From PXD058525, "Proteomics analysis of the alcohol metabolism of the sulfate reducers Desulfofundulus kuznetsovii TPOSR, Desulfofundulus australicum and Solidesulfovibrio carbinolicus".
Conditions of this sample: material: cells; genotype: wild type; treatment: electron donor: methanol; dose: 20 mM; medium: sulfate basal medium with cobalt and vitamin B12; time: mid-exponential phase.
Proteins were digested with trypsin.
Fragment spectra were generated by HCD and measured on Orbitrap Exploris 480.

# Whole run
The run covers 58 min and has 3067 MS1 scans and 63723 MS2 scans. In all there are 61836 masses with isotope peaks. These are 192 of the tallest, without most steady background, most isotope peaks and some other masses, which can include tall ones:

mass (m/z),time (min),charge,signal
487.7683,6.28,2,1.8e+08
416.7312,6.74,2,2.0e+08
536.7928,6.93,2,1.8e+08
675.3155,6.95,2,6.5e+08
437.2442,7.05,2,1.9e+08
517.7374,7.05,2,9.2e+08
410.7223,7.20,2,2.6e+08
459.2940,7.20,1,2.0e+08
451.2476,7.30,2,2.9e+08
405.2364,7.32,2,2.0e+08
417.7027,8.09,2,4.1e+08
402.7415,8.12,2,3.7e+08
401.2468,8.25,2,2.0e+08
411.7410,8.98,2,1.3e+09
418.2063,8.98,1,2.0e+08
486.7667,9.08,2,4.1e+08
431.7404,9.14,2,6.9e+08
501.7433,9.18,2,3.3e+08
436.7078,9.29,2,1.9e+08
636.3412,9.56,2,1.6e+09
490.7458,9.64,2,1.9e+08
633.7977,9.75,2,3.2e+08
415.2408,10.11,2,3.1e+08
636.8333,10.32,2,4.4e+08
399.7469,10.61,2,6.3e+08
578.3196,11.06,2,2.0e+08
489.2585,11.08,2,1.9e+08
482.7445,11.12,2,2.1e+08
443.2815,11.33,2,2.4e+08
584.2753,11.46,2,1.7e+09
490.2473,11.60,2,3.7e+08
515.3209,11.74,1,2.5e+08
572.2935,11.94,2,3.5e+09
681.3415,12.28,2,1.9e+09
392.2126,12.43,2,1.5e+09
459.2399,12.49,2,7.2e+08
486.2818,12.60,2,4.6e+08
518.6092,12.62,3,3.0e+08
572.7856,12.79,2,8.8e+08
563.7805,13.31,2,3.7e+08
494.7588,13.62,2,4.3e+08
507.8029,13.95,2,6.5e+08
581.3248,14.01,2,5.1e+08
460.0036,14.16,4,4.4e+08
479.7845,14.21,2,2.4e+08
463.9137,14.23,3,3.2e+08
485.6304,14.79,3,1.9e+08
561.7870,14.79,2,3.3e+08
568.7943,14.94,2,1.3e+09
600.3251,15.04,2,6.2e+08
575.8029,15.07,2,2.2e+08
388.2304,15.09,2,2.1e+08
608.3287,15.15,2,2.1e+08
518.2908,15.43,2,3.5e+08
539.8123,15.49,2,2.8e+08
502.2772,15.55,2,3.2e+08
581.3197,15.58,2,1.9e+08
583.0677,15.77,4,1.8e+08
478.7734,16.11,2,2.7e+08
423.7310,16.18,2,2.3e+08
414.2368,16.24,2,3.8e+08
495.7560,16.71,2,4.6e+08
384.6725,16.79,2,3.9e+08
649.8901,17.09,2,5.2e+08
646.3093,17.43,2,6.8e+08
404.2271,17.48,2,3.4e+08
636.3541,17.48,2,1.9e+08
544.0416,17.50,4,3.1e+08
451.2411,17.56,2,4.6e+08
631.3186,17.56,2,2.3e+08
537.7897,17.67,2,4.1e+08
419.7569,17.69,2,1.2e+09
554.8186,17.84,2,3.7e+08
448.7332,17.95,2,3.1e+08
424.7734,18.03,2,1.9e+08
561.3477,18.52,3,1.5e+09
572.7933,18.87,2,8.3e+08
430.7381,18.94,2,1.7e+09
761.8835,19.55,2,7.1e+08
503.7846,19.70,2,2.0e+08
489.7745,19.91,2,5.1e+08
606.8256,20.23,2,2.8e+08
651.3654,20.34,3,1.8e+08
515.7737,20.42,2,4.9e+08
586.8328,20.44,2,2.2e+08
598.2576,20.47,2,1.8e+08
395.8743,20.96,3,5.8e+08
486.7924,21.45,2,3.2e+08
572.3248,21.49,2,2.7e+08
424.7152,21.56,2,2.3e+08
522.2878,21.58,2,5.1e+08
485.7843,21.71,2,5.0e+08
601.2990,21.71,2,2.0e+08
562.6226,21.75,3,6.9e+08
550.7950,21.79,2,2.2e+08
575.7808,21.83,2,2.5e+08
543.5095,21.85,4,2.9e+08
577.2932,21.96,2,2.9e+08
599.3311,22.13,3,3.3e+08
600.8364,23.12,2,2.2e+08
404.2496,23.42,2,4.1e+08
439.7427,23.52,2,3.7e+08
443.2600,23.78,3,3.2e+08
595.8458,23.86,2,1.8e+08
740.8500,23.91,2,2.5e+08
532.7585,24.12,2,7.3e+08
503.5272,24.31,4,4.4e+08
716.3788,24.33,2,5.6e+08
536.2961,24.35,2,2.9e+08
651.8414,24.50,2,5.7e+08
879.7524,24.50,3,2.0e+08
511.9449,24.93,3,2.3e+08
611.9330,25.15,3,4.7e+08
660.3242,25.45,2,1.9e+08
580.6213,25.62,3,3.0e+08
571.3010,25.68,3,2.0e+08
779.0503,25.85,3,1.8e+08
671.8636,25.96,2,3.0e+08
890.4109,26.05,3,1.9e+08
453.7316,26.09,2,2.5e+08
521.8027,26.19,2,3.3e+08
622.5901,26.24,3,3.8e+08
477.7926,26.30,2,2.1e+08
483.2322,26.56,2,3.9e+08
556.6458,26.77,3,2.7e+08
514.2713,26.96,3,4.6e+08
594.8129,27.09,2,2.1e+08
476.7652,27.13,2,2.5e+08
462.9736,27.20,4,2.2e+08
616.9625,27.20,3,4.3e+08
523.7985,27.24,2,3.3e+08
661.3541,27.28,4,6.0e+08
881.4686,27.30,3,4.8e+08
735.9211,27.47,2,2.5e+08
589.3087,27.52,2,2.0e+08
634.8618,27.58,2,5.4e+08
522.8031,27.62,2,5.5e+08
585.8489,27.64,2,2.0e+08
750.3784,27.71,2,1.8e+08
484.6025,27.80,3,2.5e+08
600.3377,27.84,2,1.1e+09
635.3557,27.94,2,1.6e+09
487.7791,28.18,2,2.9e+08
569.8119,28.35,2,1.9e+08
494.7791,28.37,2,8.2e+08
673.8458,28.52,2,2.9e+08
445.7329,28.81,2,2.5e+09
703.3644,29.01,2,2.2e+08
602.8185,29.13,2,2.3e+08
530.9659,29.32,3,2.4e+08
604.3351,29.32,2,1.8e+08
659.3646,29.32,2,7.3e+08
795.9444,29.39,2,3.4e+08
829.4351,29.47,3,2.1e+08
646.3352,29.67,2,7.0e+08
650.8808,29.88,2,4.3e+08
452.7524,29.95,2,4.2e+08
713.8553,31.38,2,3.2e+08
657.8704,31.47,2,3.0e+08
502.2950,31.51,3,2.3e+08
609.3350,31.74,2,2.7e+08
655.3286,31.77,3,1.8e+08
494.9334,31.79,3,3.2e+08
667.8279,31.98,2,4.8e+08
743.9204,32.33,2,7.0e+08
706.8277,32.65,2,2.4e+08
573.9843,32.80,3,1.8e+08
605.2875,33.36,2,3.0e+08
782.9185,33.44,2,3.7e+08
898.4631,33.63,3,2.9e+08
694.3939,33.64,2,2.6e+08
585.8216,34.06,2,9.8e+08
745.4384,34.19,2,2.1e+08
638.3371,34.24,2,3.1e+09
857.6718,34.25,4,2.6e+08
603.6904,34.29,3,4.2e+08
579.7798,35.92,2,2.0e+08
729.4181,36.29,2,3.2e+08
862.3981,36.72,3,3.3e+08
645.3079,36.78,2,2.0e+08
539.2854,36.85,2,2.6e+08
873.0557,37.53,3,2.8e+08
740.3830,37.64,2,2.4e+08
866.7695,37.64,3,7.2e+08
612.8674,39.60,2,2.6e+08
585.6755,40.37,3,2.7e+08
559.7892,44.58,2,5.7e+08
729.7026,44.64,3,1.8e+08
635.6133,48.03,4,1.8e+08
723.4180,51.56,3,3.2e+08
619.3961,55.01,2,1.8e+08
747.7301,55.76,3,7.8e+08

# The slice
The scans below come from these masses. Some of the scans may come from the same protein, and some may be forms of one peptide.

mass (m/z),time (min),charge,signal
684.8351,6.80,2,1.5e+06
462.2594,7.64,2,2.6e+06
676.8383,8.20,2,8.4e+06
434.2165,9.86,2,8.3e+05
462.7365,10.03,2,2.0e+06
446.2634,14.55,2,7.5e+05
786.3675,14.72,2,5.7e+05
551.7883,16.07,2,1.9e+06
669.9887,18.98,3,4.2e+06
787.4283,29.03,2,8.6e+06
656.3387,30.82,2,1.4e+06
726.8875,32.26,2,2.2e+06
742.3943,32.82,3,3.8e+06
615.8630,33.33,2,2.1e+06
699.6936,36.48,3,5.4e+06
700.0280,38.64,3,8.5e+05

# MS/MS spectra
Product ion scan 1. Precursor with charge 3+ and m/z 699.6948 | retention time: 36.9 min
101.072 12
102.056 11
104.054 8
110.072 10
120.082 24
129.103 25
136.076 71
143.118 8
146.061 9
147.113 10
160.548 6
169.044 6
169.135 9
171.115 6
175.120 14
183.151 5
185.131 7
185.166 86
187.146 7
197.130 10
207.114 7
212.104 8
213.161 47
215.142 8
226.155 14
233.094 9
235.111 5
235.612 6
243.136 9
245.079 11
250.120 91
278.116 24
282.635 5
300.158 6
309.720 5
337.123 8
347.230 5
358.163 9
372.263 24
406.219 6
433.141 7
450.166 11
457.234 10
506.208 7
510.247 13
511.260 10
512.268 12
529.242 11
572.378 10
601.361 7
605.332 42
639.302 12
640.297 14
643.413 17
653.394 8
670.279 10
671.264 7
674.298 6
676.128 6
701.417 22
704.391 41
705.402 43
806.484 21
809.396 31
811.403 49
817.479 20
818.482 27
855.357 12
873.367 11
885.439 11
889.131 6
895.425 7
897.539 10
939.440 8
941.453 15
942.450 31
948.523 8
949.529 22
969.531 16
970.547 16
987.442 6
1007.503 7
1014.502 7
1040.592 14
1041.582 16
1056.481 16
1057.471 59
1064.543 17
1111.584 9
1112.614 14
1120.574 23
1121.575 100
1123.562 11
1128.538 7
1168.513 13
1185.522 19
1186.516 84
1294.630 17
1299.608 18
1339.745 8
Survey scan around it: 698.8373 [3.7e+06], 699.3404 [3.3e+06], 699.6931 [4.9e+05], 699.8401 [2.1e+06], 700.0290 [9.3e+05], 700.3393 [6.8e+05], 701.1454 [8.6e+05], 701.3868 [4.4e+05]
Peptide candidates:
  QSDENIADLAAYYASLPKK (confident, 99%)
From: Cytochrome C (C3Y92_17290, A0A4P6HNS2, Solidesulfovibrio carbinolicus)
Peak identities: y1 +K at 147.113, y3 +PK at 372.263, y5 +SL at 572.378, y6 +A at 643.413, y7 +Y at 806.484, y8 +Y at 969.531, y9 +A at 1040.592, y12 +DLA at 1339.745, b8 at 873.367, b10 +LA at 1057.471, b11 +A at 1128.538, y1-H2O at 129.103, b6-NH3 at 670.279, b8-H2O at 855.357, a1 at 101.072, imm. E at 102.056, imm. Y at 136.076

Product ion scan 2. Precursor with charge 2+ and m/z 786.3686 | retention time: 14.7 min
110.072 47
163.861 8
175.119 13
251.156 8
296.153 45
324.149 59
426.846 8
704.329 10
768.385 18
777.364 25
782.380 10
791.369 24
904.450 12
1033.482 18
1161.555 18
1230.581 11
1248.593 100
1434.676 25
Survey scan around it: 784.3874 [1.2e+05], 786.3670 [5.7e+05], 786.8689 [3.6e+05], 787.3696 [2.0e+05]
Peptide candidates:
  HWSQELSSGEQQR (confident, 99%)
From: ABC transporter ATP-binding protein (C3Y92_14590, A0A4P6HNY4, Solidesulfovibrio carbinolicus)
Peak identities: y1 +R at 175.119, y6 at 704.329, y7 +S at 791.369, y8 +L at 904.450, y9 +E at 1033.482, y10 +Q at 1161.555, y11 +S at 1248.593, y12 +W at 1434.676, b2 +HW at 324.149, y11-H2O at 1230.581, a2 at 296.153, precursor-H2O²⁺ at 777.364, imm. H at 110.072

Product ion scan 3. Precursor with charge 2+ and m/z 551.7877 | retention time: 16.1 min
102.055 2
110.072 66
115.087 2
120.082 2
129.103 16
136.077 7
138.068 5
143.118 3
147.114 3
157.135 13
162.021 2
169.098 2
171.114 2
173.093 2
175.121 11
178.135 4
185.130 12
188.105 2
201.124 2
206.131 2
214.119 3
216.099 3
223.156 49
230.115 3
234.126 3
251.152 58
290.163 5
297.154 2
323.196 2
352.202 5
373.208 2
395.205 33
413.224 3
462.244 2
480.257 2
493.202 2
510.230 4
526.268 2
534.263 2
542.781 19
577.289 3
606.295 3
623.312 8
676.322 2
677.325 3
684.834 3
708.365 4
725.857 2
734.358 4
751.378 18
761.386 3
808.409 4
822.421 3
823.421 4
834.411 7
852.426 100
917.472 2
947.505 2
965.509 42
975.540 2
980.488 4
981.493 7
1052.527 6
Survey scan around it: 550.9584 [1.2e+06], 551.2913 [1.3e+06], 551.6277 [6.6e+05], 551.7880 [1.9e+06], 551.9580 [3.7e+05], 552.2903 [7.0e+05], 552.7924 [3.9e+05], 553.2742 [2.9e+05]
Peptide candidates:
  HLTQLDGYR (confident, 99%)
From: Cytotoxic translational repressor of toxin-antitoxin stability system (C3Y92_02190, A0A4P6HGC5, Solidesulfovibrio carbinolicus)
Peak identities: y1 +R at 175.121, y3 +GY at 395.205, y4 +D at 510.230, y5 +L at 623.312, y6 +Q at 751.378, y7 +T at 852.426, y8 +L at 965.509, b2 +HL at 251.152, b3 +T at 352.202, b4 +Q at 480.257, b6 +LD at 708.365, y4-NH3 at 493.202, y5-NH3 at 606.295, y6-NH3 at 734.358, y7-H2O at 834.411, y8-H2O at 947.505, b4-H2O at 462.244, a2 at 223.156, precursor-H2O²⁺ at 542.781, TQ internal at 230.115, imm. H at 110.072, imm. Y at 136.077

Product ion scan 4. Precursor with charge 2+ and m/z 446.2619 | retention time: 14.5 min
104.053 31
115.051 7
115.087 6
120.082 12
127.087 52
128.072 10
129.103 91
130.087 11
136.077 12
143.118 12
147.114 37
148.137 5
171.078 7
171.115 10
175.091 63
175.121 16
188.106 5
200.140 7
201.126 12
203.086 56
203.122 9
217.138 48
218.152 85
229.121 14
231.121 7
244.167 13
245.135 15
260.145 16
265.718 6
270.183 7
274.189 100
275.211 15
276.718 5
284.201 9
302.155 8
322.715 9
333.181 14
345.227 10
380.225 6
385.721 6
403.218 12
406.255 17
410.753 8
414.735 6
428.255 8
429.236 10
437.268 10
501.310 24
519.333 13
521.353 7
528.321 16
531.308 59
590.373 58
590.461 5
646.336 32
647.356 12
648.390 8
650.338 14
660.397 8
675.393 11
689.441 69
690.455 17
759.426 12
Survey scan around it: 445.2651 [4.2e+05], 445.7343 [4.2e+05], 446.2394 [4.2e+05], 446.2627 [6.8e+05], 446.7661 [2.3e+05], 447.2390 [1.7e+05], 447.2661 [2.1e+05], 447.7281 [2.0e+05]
Peptide candidates:
  AMVAIMKK (confident, 99%)
From: Cytochrome C (C3Y92_17290, A0A4P6HNS2, Solidesulfovibrio carbinolicus)
Peak identities: y1 +K at 147.114, y2 +K at 275.211, y3 +M at 406.255, y4 +I at 519.333, y5 +A at 590.373, y6 +V at 689.441, y6²⁺ at 345.227, b2 +AM at 203.086, b3 +V at 302.155, y1-H2O at 129.103, y1-NH3 at 130.087, a2 at 175.091, VAI internal at 284.201, imm. M at 104.053

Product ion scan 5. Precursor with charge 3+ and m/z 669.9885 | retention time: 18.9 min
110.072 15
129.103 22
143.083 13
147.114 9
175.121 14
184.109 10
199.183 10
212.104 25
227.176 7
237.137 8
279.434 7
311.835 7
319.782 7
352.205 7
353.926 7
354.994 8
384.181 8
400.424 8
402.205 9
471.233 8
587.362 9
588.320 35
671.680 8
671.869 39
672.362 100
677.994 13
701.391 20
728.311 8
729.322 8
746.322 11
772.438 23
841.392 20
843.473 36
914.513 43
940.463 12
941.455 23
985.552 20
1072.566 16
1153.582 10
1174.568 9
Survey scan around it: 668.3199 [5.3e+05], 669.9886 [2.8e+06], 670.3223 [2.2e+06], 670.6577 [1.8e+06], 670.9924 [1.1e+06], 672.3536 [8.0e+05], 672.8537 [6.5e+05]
Peptide candidates: not identified

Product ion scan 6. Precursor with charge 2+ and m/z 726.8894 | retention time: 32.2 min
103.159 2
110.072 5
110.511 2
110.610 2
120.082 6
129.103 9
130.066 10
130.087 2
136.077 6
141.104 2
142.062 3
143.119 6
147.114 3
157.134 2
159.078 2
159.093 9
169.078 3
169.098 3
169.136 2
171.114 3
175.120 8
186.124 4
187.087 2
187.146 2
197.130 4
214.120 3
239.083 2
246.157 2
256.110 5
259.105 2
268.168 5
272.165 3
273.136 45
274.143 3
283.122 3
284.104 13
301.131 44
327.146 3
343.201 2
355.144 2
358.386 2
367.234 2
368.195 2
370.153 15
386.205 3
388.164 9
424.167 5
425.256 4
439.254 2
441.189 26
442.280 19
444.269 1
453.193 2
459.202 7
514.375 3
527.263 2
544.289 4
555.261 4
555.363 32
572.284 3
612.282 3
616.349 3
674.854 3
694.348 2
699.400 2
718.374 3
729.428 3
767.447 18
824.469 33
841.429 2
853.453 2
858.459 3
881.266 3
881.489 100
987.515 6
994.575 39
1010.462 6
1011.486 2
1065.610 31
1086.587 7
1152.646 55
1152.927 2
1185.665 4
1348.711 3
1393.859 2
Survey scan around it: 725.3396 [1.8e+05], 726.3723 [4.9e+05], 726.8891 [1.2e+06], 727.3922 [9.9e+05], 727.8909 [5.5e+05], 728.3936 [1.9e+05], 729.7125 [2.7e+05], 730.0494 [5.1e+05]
Peptide candidates:
  NWSALGGPDLPVAR (confident, 99%)
From: Phosphate ABC transporter substrate-binding protein (C3Y92_03735, A0A4V0YQI3, Solidesulfovibrio carbinolicus)
Peak identities: y1 +R at 175.120, y2 +A at 246.157, y4 +PV at 442.280, y5 +L at 555.363, y7 +PD at 767.447, y8 +G at 824.469, y9 +G at 881.489, y10 +L at 994.575, y11 +A at 1065.610, y12 +S at 1152.646, b2 +NW at 301.131, b3 +S at 388.164, b4 +A at 459.202, b5 +L at 572.284, b10 at 1011.486, y4-NH3 at 425.256, b2-H2O at 283.122, b2-NH3 at 284.104, b3-H2O at 370.153, b4-H2O at 441.189, b5-NH3 at 555.261, b6-NH3 at 612.282, a2 at 273.136, a5 at 544.289, precursor-NH3²⁺ at 718.374, LG-CO internal at 143.119, SA internal at 159.078, PV-CO internal at 169.136, LG internal at 171.114, PV internal at 197.130, PVA internal at 268.168, imm. W at 159.093

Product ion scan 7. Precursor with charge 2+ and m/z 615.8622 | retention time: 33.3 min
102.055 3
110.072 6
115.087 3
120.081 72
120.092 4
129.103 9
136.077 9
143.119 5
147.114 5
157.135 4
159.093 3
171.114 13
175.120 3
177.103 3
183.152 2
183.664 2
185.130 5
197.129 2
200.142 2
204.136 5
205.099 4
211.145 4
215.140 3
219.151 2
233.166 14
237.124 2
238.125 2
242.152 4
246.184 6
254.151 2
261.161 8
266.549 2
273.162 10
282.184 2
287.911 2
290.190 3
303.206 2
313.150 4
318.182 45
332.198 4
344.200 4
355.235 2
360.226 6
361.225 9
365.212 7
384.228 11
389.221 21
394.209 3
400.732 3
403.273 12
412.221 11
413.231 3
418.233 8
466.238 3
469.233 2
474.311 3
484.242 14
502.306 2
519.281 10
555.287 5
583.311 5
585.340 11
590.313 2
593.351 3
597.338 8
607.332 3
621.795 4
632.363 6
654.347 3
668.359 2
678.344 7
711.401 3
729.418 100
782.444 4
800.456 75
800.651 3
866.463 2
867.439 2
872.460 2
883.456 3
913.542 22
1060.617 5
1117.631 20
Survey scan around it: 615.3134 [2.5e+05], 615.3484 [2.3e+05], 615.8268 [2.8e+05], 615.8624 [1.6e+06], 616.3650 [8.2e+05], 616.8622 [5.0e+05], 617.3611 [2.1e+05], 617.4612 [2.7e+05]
Peptide candidates:
  IGFIAPLTGDVK (confident, 99%)
From: Amino acid/amide ABC transporter substrate-binding protein, HAAT family (SAMN02745219_00937, A0A1M6DJ32, Desulfofundulus thermosubterraneus)
Peak identities: y1 +K at 147.114, y2 +V at 246.184, y4 +GD at 418.233, y5 +T at 519.281, y6 +L at 632.363, y7 +P at 729.418, y7²⁺ at 365.212, y8 +A at 800.456, y8²⁺ at 400.732, y9 +I at 913.542, y10 +F at 1060.617, y11 +G at 1117.631, b2 +IG at 171.114, b3 +F at 318.182, b5 +IA at 502.306, y1-H2O at 129.103, y7-H2O at 711.401, y8-H2O at 782.444, a2 at 143.119, a3 at 290.190, a5 at 474.311, IA-CO internal at 157.135, GF-CO internal at 177.103, PL-CO internal at 183.152, IA internal at 185.130, LT-H2O internal at 197.129, GF internal at 205.099, PL internal at 211.145, LT internal at 215.140, FI-CO internal at 233.166, FI internal at 261.161, IAP internal at 282.184, FIA internal at 332.198, GFIA internal at 389.221, PLTGD internal at 484.242, PLTGDV internal at 583.311, imm. F at 120.081

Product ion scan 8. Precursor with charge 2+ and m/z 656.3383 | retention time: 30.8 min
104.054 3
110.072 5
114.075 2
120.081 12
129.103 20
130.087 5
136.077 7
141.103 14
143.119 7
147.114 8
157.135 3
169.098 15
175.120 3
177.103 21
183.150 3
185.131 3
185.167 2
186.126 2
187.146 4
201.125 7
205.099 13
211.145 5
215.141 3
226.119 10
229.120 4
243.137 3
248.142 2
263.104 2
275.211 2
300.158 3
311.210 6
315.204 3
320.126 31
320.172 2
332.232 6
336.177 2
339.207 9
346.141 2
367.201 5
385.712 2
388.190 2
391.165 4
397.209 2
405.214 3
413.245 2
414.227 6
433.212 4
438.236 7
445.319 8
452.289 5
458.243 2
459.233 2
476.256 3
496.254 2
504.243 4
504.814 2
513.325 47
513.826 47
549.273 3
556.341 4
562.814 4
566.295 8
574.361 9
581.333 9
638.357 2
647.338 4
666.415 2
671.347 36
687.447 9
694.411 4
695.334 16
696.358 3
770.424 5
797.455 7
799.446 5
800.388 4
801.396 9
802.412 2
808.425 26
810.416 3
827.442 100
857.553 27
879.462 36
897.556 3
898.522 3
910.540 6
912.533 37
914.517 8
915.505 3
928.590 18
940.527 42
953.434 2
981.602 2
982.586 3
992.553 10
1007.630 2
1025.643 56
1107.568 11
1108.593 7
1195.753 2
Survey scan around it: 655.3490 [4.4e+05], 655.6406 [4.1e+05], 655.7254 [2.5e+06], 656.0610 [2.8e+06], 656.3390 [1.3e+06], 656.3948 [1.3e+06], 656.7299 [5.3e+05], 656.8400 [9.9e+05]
Peptide candidates:
  GFDLALEQAGYK (confident, 99%)
From: Amino acid/amide ABC transporter substrate-binding protein, HAAT family (SAMN02745219_00937, A0A1M6DJ32, Desulfofundulus thermosubterraneus)
Peak identities: y1 +K at 147.114, y3 +GY at 367.201, y4 +A at 438.236, y5 +Q at 566.295, y6 +E at 695.334, y7 +L at 808.425, y8 +A at 879.462, y9 +L at 992.553, y10 +D at 1107.568, b2 +GF at 205.099, b3 +D at 320.126, b4 +L at 433.212, b5 +A at 504.243, y1-H2O at 129.103, y1-NH3 at 130.087, y5-NH3 at 549.273, a2 at 177.103, a4 at 405.214, a5 at 476.256, precursor-H2O²⁺ at 647.338, DLA internal at 300.158, DLAL internal at 413.245, imm. F at 120.081, imm. Y at 136.077

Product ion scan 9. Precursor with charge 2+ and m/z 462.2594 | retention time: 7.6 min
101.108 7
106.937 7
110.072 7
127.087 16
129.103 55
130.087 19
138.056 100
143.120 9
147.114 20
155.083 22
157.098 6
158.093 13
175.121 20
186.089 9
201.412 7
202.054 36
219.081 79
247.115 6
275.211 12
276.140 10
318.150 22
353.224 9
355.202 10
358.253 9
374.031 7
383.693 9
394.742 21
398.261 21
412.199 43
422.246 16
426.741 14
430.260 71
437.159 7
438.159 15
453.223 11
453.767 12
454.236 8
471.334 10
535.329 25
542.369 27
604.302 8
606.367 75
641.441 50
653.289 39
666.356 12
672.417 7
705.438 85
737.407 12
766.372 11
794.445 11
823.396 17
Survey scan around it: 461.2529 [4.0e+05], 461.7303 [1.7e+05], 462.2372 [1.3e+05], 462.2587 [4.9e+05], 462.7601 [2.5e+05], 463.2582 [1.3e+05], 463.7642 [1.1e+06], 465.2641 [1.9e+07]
Peptide candidates:
  AM(ox)VAIM(ox)KK (confident, 99%)
From: Cytochrome C (C3Y92_17290, A0A4P6HNS2, Solidesulfovibrio carbinolicus)
Peak identities: y1 +K at 147.114, y2 +K at 275.211, y3 +M(ox) at 422.246, y4 +I at 535.329, y5 +A at 606.367, y6 +V at 705.438, y6²⁺ at 353.224, y7²⁺ +M(ox) at 426.741, b2 +AM(ox) at 219.081, b3 +V at 318.150, y1-H2O at 129.103, y1-NH3 at 130.087, y4-CH4SO at 471.334, y5-CH4SO at 542.369, y6-CH4SO at 641.441, y7-CH4SO²⁺ at 394.742, b2-CH4SO at 155.083, precursor-CH4SO²⁺ at 430.260, imm. K at 101.108

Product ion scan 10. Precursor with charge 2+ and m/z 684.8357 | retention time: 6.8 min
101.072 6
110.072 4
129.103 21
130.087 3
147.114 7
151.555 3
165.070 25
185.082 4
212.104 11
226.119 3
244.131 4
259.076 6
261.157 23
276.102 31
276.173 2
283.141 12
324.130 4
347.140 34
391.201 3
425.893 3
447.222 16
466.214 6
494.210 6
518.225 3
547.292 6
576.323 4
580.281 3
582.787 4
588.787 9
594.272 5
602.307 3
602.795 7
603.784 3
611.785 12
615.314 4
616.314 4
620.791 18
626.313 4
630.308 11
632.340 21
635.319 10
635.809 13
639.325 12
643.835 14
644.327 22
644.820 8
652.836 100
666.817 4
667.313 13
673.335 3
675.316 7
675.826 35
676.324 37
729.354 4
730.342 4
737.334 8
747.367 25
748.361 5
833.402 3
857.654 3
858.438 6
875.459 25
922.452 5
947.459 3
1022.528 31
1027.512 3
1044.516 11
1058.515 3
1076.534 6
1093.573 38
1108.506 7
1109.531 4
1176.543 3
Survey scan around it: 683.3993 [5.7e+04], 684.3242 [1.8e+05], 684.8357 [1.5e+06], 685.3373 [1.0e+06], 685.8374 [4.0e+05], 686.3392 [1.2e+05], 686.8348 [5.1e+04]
Peptide candidates:
  M(ox)QAFKDGKGENK (confident, 99%)
From: Cytochrome C (C3Y92_17290, A0A4P6HNS2, Solidesulfovibrio carbinolicus)
Peak identities: y1 +K at 147.114, y2 +N at 261.157, y4 +GE at 447.222, y6 +GK at 632.340, y7 +D at 747.367, y8 +K at 875.459, y9 +F at 1022.528, y10 +A at 1093.573, y10²⁺ at 547.292, b2 +M(ox)Q at 276.102, b3 +A at 347.140, b4 +F at 494.210, b6 +KD at 737.334, b8 +GK at 922.452, b10 +GE at 1108.506, b11²⁺ +N at 611.785, y1-H2O at 129.103, y1-NH3 at 130.087, y2-NH3 at 244.131, y6-NH3 at 615.314, y7-H2O at 729.354, y7-NH3 at 730.342, y8-NH3 at 858.438, y10-NH3 at 1076.534, b2-CH4SO at 212.104, b2-NH3 at 259.076, b3-CH4SO at 283.141, b6-CH4SO at 673.335, b10-CH4SO at 1044.516, a4 at 466.214, precursor-CH4SO²⁺ at 652.836, precursor-H2O²⁺ at 675.826, precursor-NH3²⁺ at 676.324, FK internal at 276.173, FKD internal at 391.201, imm. Q at 101.072

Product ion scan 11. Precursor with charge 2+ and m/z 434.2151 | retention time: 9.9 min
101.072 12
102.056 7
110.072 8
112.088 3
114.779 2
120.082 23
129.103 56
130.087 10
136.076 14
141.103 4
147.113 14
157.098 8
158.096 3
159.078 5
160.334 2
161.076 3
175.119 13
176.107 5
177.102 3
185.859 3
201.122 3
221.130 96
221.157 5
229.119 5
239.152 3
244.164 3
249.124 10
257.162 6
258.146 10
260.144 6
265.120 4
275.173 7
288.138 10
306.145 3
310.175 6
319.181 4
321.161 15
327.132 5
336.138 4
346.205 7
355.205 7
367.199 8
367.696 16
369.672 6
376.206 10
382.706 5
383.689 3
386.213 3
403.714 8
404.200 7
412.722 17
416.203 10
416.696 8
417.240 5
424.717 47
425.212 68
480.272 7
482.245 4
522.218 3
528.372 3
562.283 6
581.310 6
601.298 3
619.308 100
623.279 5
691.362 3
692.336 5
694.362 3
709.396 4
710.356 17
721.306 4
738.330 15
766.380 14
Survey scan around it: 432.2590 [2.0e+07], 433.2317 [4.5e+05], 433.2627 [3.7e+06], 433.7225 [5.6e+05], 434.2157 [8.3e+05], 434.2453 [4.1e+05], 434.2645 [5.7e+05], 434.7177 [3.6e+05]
Peptide candidates:
  TFGESAQK (confident, 99%)
From: Amino acid/amide ABC transporter substrate-binding protein, HAAT family (SAMN02745219_00937, A0A1M6DJ32, Desulfofundulus thermosubterraneus)
Peak identities: y1 +K at 147.113, y2 +Q at 275.173, y3 +A at 346.205, y5 +ES at 562.283, y6 +G at 619.308, y7 +F at 766.380, y7²⁺ at 383.689, b2 +TF at 249.124, b3 +G at 306.145, b5 +ES at 522.218, b7 +AQ at 721.306, y1-H2O at 129.103, y1-NH3 at 130.087, y2-H2O at 257.162, y2-NH3 at 258.146, y6-H2O at 601.298, b3-H2O at 288.138, a2 at 221.130, precursor-H2O²⁺ at 425.212, SA internal at 159.078, imm. Q at 101.072, imm. E at 102.056, imm. F at 120.082

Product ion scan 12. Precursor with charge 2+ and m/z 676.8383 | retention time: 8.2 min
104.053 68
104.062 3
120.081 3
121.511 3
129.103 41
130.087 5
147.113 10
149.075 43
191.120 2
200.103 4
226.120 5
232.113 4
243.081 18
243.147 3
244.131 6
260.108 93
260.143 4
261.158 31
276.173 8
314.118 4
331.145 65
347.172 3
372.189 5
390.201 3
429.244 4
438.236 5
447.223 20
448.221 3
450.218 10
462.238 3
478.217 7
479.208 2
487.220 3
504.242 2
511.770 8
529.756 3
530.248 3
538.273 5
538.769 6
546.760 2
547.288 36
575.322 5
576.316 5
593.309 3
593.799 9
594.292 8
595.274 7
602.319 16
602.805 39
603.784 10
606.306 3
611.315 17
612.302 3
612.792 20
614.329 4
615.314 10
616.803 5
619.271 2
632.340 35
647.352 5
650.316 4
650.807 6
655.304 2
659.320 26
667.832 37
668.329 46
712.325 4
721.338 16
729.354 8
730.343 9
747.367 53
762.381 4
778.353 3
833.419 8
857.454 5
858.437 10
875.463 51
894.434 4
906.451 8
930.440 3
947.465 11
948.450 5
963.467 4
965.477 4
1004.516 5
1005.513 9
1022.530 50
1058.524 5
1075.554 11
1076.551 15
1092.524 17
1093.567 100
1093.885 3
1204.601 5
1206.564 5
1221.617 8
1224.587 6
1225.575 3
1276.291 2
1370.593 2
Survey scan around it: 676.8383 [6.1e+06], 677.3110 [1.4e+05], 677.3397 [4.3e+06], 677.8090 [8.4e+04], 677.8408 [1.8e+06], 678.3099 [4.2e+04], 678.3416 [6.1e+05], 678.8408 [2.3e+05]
Compared with scan 10, this peptide measures about 15.99 Da lighter. Recurring here: scan 10's y2, y4, y6, y7, y8, y9, y10 and y10²⁺. Moved by the same mass: that scan's b2 to 260.108, b3 to 331.145, b4 to 478.217, b6 to 721.338, b8 to 906.451.
Peptide candidates:
  MQAFKDGKGENK (confident, 99%)
From: Cytochrome C (C3Y92_17290, A0A4P6HNS2, Solidesulfovibrio carbinolicus)
Peak identities: y1 +K at 147.113, y2 +N at 261.158, y3 +E at 390.201, y4 +G at 447.223, y5 +K at 575.322, y6 +G at 632.340, y7 +D at 747.367, y8 +K at 875.463, y8²⁺ at 438.236, y9 +F at 1022.530, y9²⁺ at 511.770, y10 +A at 1093.567, y10²⁺ at 547.288, y11 +Q at 1221.617, y11²⁺ at 611.315, b2 +MQ at 260.108, b3 +A at 331.145, b4 +F at 478.217, b5 +K at 606.306, b6 +D at 721.338, b7 +G at 778.353, b8 +K at 906.451, b9 +G at 963.467, b10 +E at 1092.524, b10²⁺ at 546.760, b11 +N at 1206.564, b11²⁺ at 603.784, y1-H2O at 129.103, y1-NH3 at 130.087, y2-H2O at 243.147, y2-NH3 at 244.131, y3-H2O at 372.189, y6-H2O at 614.329, y6-NH3 at 615.314, y7-H2O at 729.354, y7-NH3 at 730.343, y8-H2O at 857.454, y8-NH3 at 858.437, y9-H2O at 1004.516, y9-NH3 at 1005.513, y10-H2O at 1075.554, y10-NH3 at 1076.551, y10-NH3²⁺ at 538.769, y11-NH3 at 1204.601, y11-H2O²⁺ at 602.319, y11-NH3²⁺ at 602.805, b2-NH3 at 243.081, b3-NH3 at 314.118, b11-NH3²⁺ at 595.274, a2 at 232.113, a4 at 450.218, precursor-H2O²⁺ at 667.832, precursor-NH3²⁺ at 668.329, QA internal at 200.103, FK internal at 276.173, QAF internal at 347.172, KDGK internal at 429.244, FKDG internal at 448.221, AFKD internal at 462.238, imm. M at 104.053, imm. F at 120.081

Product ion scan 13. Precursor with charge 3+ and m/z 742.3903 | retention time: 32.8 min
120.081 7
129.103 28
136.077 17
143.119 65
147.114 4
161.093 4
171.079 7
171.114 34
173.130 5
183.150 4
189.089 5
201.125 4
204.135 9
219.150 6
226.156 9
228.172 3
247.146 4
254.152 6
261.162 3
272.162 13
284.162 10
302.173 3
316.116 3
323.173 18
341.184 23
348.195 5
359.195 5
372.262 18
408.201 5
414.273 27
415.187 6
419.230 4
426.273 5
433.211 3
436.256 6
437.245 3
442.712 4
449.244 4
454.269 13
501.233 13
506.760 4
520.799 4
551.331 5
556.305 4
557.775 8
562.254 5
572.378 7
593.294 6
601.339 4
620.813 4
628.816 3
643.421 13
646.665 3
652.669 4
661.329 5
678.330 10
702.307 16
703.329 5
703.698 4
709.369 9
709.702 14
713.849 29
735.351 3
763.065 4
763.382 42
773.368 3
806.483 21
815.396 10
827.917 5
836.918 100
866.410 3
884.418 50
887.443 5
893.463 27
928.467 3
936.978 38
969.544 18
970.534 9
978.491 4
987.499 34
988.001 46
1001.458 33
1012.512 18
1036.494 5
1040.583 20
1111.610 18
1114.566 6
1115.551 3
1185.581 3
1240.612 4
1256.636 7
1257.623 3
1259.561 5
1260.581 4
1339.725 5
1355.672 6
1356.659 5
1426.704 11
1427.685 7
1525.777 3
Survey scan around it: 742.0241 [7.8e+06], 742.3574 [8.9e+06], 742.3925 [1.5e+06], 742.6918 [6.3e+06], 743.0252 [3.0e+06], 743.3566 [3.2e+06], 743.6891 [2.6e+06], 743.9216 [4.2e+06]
Relative to scan 1, the neutral mass is about 128.09 Da heavier. The peaks in common include that scan's y1, y3, y5, y6, y7, y8, y9 and y12. Shifted by that mass: that scan's b8 to 1001.458 (b9 here), b10 to 1185.581 (b11 here).
Peptide candidates:
  KQSDENIADLAAYYASLPKK (confident, 99%)
From: Cytochrome C (C3Y92_17290, A0A4P6HNS2, Solidesulfovibrio carbinolicus)
Peak identities: y1 +K at 147.114, y3 +PK at 372.262, y5 +SL at 572.378, y6 +A at 643.421, y7 +Y at 806.483, y8 +Y at 969.544, y9 +A at 1040.583, y9²⁺ at 520.799, y10 +A at 1111.610, y12 +DL at 1339.725, b6 at 702.307, b7 +I at 815.396, b7²⁺ at 408.201, b9 +AD at 1001.458, b9²⁺ at 501.233, b10²⁺ +L at 557.775, b11 +A at 1185.581, b11²⁺ at 593.294, b12²⁺ +A at 628.816, y1-H2O at 129.103, b2-H2O²⁺ at 120.081, ASL-H2O internal at 254.152, ASL internal at 272.162, LAAY internal at 419.230, SLPK internal at 426.273, imm. Y at 136.077

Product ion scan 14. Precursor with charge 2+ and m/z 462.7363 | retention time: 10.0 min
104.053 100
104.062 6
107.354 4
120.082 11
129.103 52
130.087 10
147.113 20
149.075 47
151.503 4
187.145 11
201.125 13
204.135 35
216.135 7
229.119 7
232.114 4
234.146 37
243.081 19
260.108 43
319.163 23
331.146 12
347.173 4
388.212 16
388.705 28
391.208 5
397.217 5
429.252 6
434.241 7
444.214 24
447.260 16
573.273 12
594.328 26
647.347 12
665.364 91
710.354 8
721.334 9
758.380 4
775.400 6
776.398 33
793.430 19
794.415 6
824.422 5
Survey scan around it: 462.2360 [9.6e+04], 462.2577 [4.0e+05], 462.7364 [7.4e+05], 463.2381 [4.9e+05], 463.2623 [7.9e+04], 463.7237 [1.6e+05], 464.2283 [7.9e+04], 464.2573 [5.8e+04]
Against scan 12, this peptide measures about 428.20 Da lighter. The peaks in common include scan 12's b2, b3, b6 and y1. Moved by the same mass: that scan's y6 to 204.135 (y2 here), y7 to 319.163 (y3 here), y8 to 447.260 (y4 here), y9 to 594.328 (y5 here), y10 to 665.364 (y6 here).
Peptide candidates:
  MQAFKDGK (confident, 99%)
From: Cytochrome C (C3Y92_17290, A0A4P6HNS2, Solidesulfovibrio carbinolicus)
Peak identities: y1 +K at 147.113, y2 +G at 204.135, y3 +D at 319.163, y4 +K at 447.260, y5 +F at 594.328, y6 +A at 665.364, y7 +Q at 793.430, y7²⁺ at 397.217, b2 +MQ at 260.108, b3 +A at 331.146, b6 +FKD at 721.334, y1-H2O at 129.103, y1-NH3 at 130.087, y4-H2O at 429.252, y6-H2O at 647.347, y7-NH3 at 776.398, y7-H2O²⁺ at 388.212, y7-NH3²⁺ at 388.705, b2-NH3 at 243.081, a2 at 232.114, QAF internal at 347.173, imm. M at 104.053, imm. F at 120.082

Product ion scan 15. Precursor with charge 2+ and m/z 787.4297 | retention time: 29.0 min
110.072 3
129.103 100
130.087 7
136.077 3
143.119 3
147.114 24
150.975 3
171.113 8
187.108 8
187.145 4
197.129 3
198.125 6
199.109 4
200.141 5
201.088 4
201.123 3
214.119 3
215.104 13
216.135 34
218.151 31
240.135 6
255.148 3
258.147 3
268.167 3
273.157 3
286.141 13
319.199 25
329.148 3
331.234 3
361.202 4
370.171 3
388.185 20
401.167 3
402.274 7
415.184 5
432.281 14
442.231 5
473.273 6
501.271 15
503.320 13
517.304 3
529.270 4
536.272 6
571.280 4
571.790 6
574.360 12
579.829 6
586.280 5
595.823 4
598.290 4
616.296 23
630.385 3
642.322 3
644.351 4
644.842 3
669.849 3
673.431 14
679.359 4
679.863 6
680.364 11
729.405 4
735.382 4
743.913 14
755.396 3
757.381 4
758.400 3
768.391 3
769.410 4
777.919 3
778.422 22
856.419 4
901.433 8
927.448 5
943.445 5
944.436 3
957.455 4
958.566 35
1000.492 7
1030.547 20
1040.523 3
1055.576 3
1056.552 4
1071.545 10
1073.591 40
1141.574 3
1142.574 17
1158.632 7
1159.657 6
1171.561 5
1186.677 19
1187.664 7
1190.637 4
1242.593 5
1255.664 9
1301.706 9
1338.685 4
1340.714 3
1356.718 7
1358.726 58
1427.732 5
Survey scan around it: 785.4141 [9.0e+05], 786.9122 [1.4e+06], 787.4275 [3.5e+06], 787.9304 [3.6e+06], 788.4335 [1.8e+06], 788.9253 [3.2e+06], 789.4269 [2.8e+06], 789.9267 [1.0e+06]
Peptide candidates:
  SKGDLDGLDVAALTAK (confident, 99%)
From: Cytochrome C (C3Y92_17290, A0A4P6HNS2, Solidesulfovibrio carbinolicus)
Peak identities: y1 +K at 147.114, y2 +A at 218.151, y3 +T at 319.199, y4 +L at 432.281, y5 +A at 503.320, y6 +A at 574.360, y7 +V at 673.431, y10 +GLD at 958.566, y11 +D at 1073.591, y12 +L at 1186.677, y13 +D at 1301.706, y14 +G at 1358.726, y14²⁺ at 679.863, y15²⁺ +K at 743.913, b2 +SK at 216.135, b3 +G at 273.157, b4 +D at 388.185, b5 +L at 501.271, b6 +D at 616.296, b9 +GLD at 901.433, b10 +V at 1000.492, b11 +A at 1071.545, b11²⁺ at 536.272, b12 +A at 1142.574, b12²⁺ at 571.790, b13 +L at 1255.664, b14 +T at 1356.718, b15 +A at 1427.732, y1-H2O at 129.103, y1-NH3 at 130.087, y2-H2O at 200.141, y2-NH3 at 201.123, y11-H2O at 1055.576, y11-NH3 at 1056.552, y14-H2O at 1340.714, b2-H2O at 198.125, b2-NH3 at 199.109, b3-H2O at 255.148, b4-H2O at 370.171, b6-H2O at 598.290, b8-H2O at 768.391, b14-H2O at 1338.685, b14-H2O²⁺ at 669.849, a5 at 473.273, precursor-H2O²⁺ at 778.422, GL-CO internal at 143.119, GL internal at 171.113, DV-CO internal at 187.108, DV internal at 215.104, GDL internal at 286.141, GDLD internal at 401.167

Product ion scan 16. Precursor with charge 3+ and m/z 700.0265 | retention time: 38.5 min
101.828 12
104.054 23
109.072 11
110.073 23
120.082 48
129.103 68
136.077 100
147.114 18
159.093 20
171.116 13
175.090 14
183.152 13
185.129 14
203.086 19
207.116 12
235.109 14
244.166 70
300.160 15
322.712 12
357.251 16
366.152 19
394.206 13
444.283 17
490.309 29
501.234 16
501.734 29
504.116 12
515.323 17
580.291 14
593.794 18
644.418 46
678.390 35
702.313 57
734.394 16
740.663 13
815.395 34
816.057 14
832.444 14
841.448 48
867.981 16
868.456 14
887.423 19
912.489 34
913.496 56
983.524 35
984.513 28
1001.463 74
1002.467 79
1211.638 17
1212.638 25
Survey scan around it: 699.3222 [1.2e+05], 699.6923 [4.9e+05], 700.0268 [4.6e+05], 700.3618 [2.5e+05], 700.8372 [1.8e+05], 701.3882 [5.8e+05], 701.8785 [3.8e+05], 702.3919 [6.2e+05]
Peptide candidates:
  KQSDENIADLAAYYASLPK via the M+1 peak (confident, 99%)
From: Cytochrome C (C3Y92_17290, A0A4P6HNS2, Solidesulfovibrio carbinolicus)
Peak identities: y1 +K at 147.114, y2 +P at 244.166, y3 +L at 357.251, y4 +S at 444.283, y5 +A at 515.323, y6 +Y at 678.390, y7 +Y at 841.448, y8 +A at 912.489, y9 +A at 983.524, y11 +DL at 1211.638, b6 at 702.313, b7 +I at 815.395, b9 +AD at 1001.463, b9²⁺ at 501.234, y1-H2O at 129.103, b2-H2O²⁺ at 120.082, IA internal at 185.129, AY-CO internal at 207.116, AY internal at 235.109, imm. Y at 136.077, b9²⁺ 13C at 501.734, y8 13C at 913.496, b9 13C at 1002.467, y11 13C at 1212.638

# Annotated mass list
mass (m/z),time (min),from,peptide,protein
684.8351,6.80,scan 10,M(ox)QAFKDGKGENK,Cytochrome C (A0A4P6HNS2)
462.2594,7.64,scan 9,AM(ox)VAIM(ox)KK,Cytochrome C (A0A4P6HNS2)
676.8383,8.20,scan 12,MQAFKDGKGENK,Cytochrome C (A0A4P6HNS2)
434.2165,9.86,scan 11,TFGESAQK,"Amino acid/amide ABC transporter substrate-binding protein, HAAT family (A0A1M6DJ32)"
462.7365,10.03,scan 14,MQAFKDGK,Cytochrome C (A0A4P6HNS2)
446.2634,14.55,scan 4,AMVAIMKK,Cytochrome C (A0A4P6HNS2)
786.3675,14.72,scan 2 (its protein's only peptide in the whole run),HWSQELSSGEQQR,ABC transporter ATP-binding protein (A0A4P6HNY4) (rests on one peptide)
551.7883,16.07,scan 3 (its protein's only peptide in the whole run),HLTQLDGYR,Cytotoxic translational repressor of toxin-antitoxin stability system (A0A4P6HGC5) (rests on one peptide)
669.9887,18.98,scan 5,unknown,-
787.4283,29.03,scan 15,SKGDLDGLDVAALTAK,Cytochrome C (A0A4P6HNS2)
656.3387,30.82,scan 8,GFDLALEQAGYK,"Amino acid/amide ABC transporter substrate-binding protein, HAAT family (A0A1M6DJ32)"
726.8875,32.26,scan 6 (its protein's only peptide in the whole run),NWSALGGPDLPVAR,Phosphate ABC transporter substrate-binding protein (A0A4V0YQI3) (rests on one peptide)
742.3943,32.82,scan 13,KQSDENIADLAAYYASLPKK,Cytochrome C (A0A4P6HNS2)
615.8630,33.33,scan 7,IGFIAPLTGDVK,"Amino acid/amide ABC transporter substrate-binding protein, HAAT family (A0A1M6DJ32)"
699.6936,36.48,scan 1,QSDENIADLAAYYASLPKK,Cytochrome C (A0A4P6HNS2)
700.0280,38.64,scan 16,KQSDENIADLAAYYASLPK via the M+1 peak,Cytochrome C (A0A4P6HNS2)

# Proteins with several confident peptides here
- Scans 1, 4, 9, 10, 12, 13, 14, 15 and 16: 7 peptides of Cytochrome C (C3Y92_17290, A0A4P6HNS2, Solidesulfovibrio carbinolicus). These scans cover residues 40-94 of its 94 residues.
- Scans 7, 8 and 11: 3 peptides of Amino acid/amide ABC transporter substrate-binding protein, HAAT family (SAMN02745219_00937, A0A1M6DJ32, Desulfofundulus thermosubterraneus). These scans cover residues 42-73 of its 389 residues.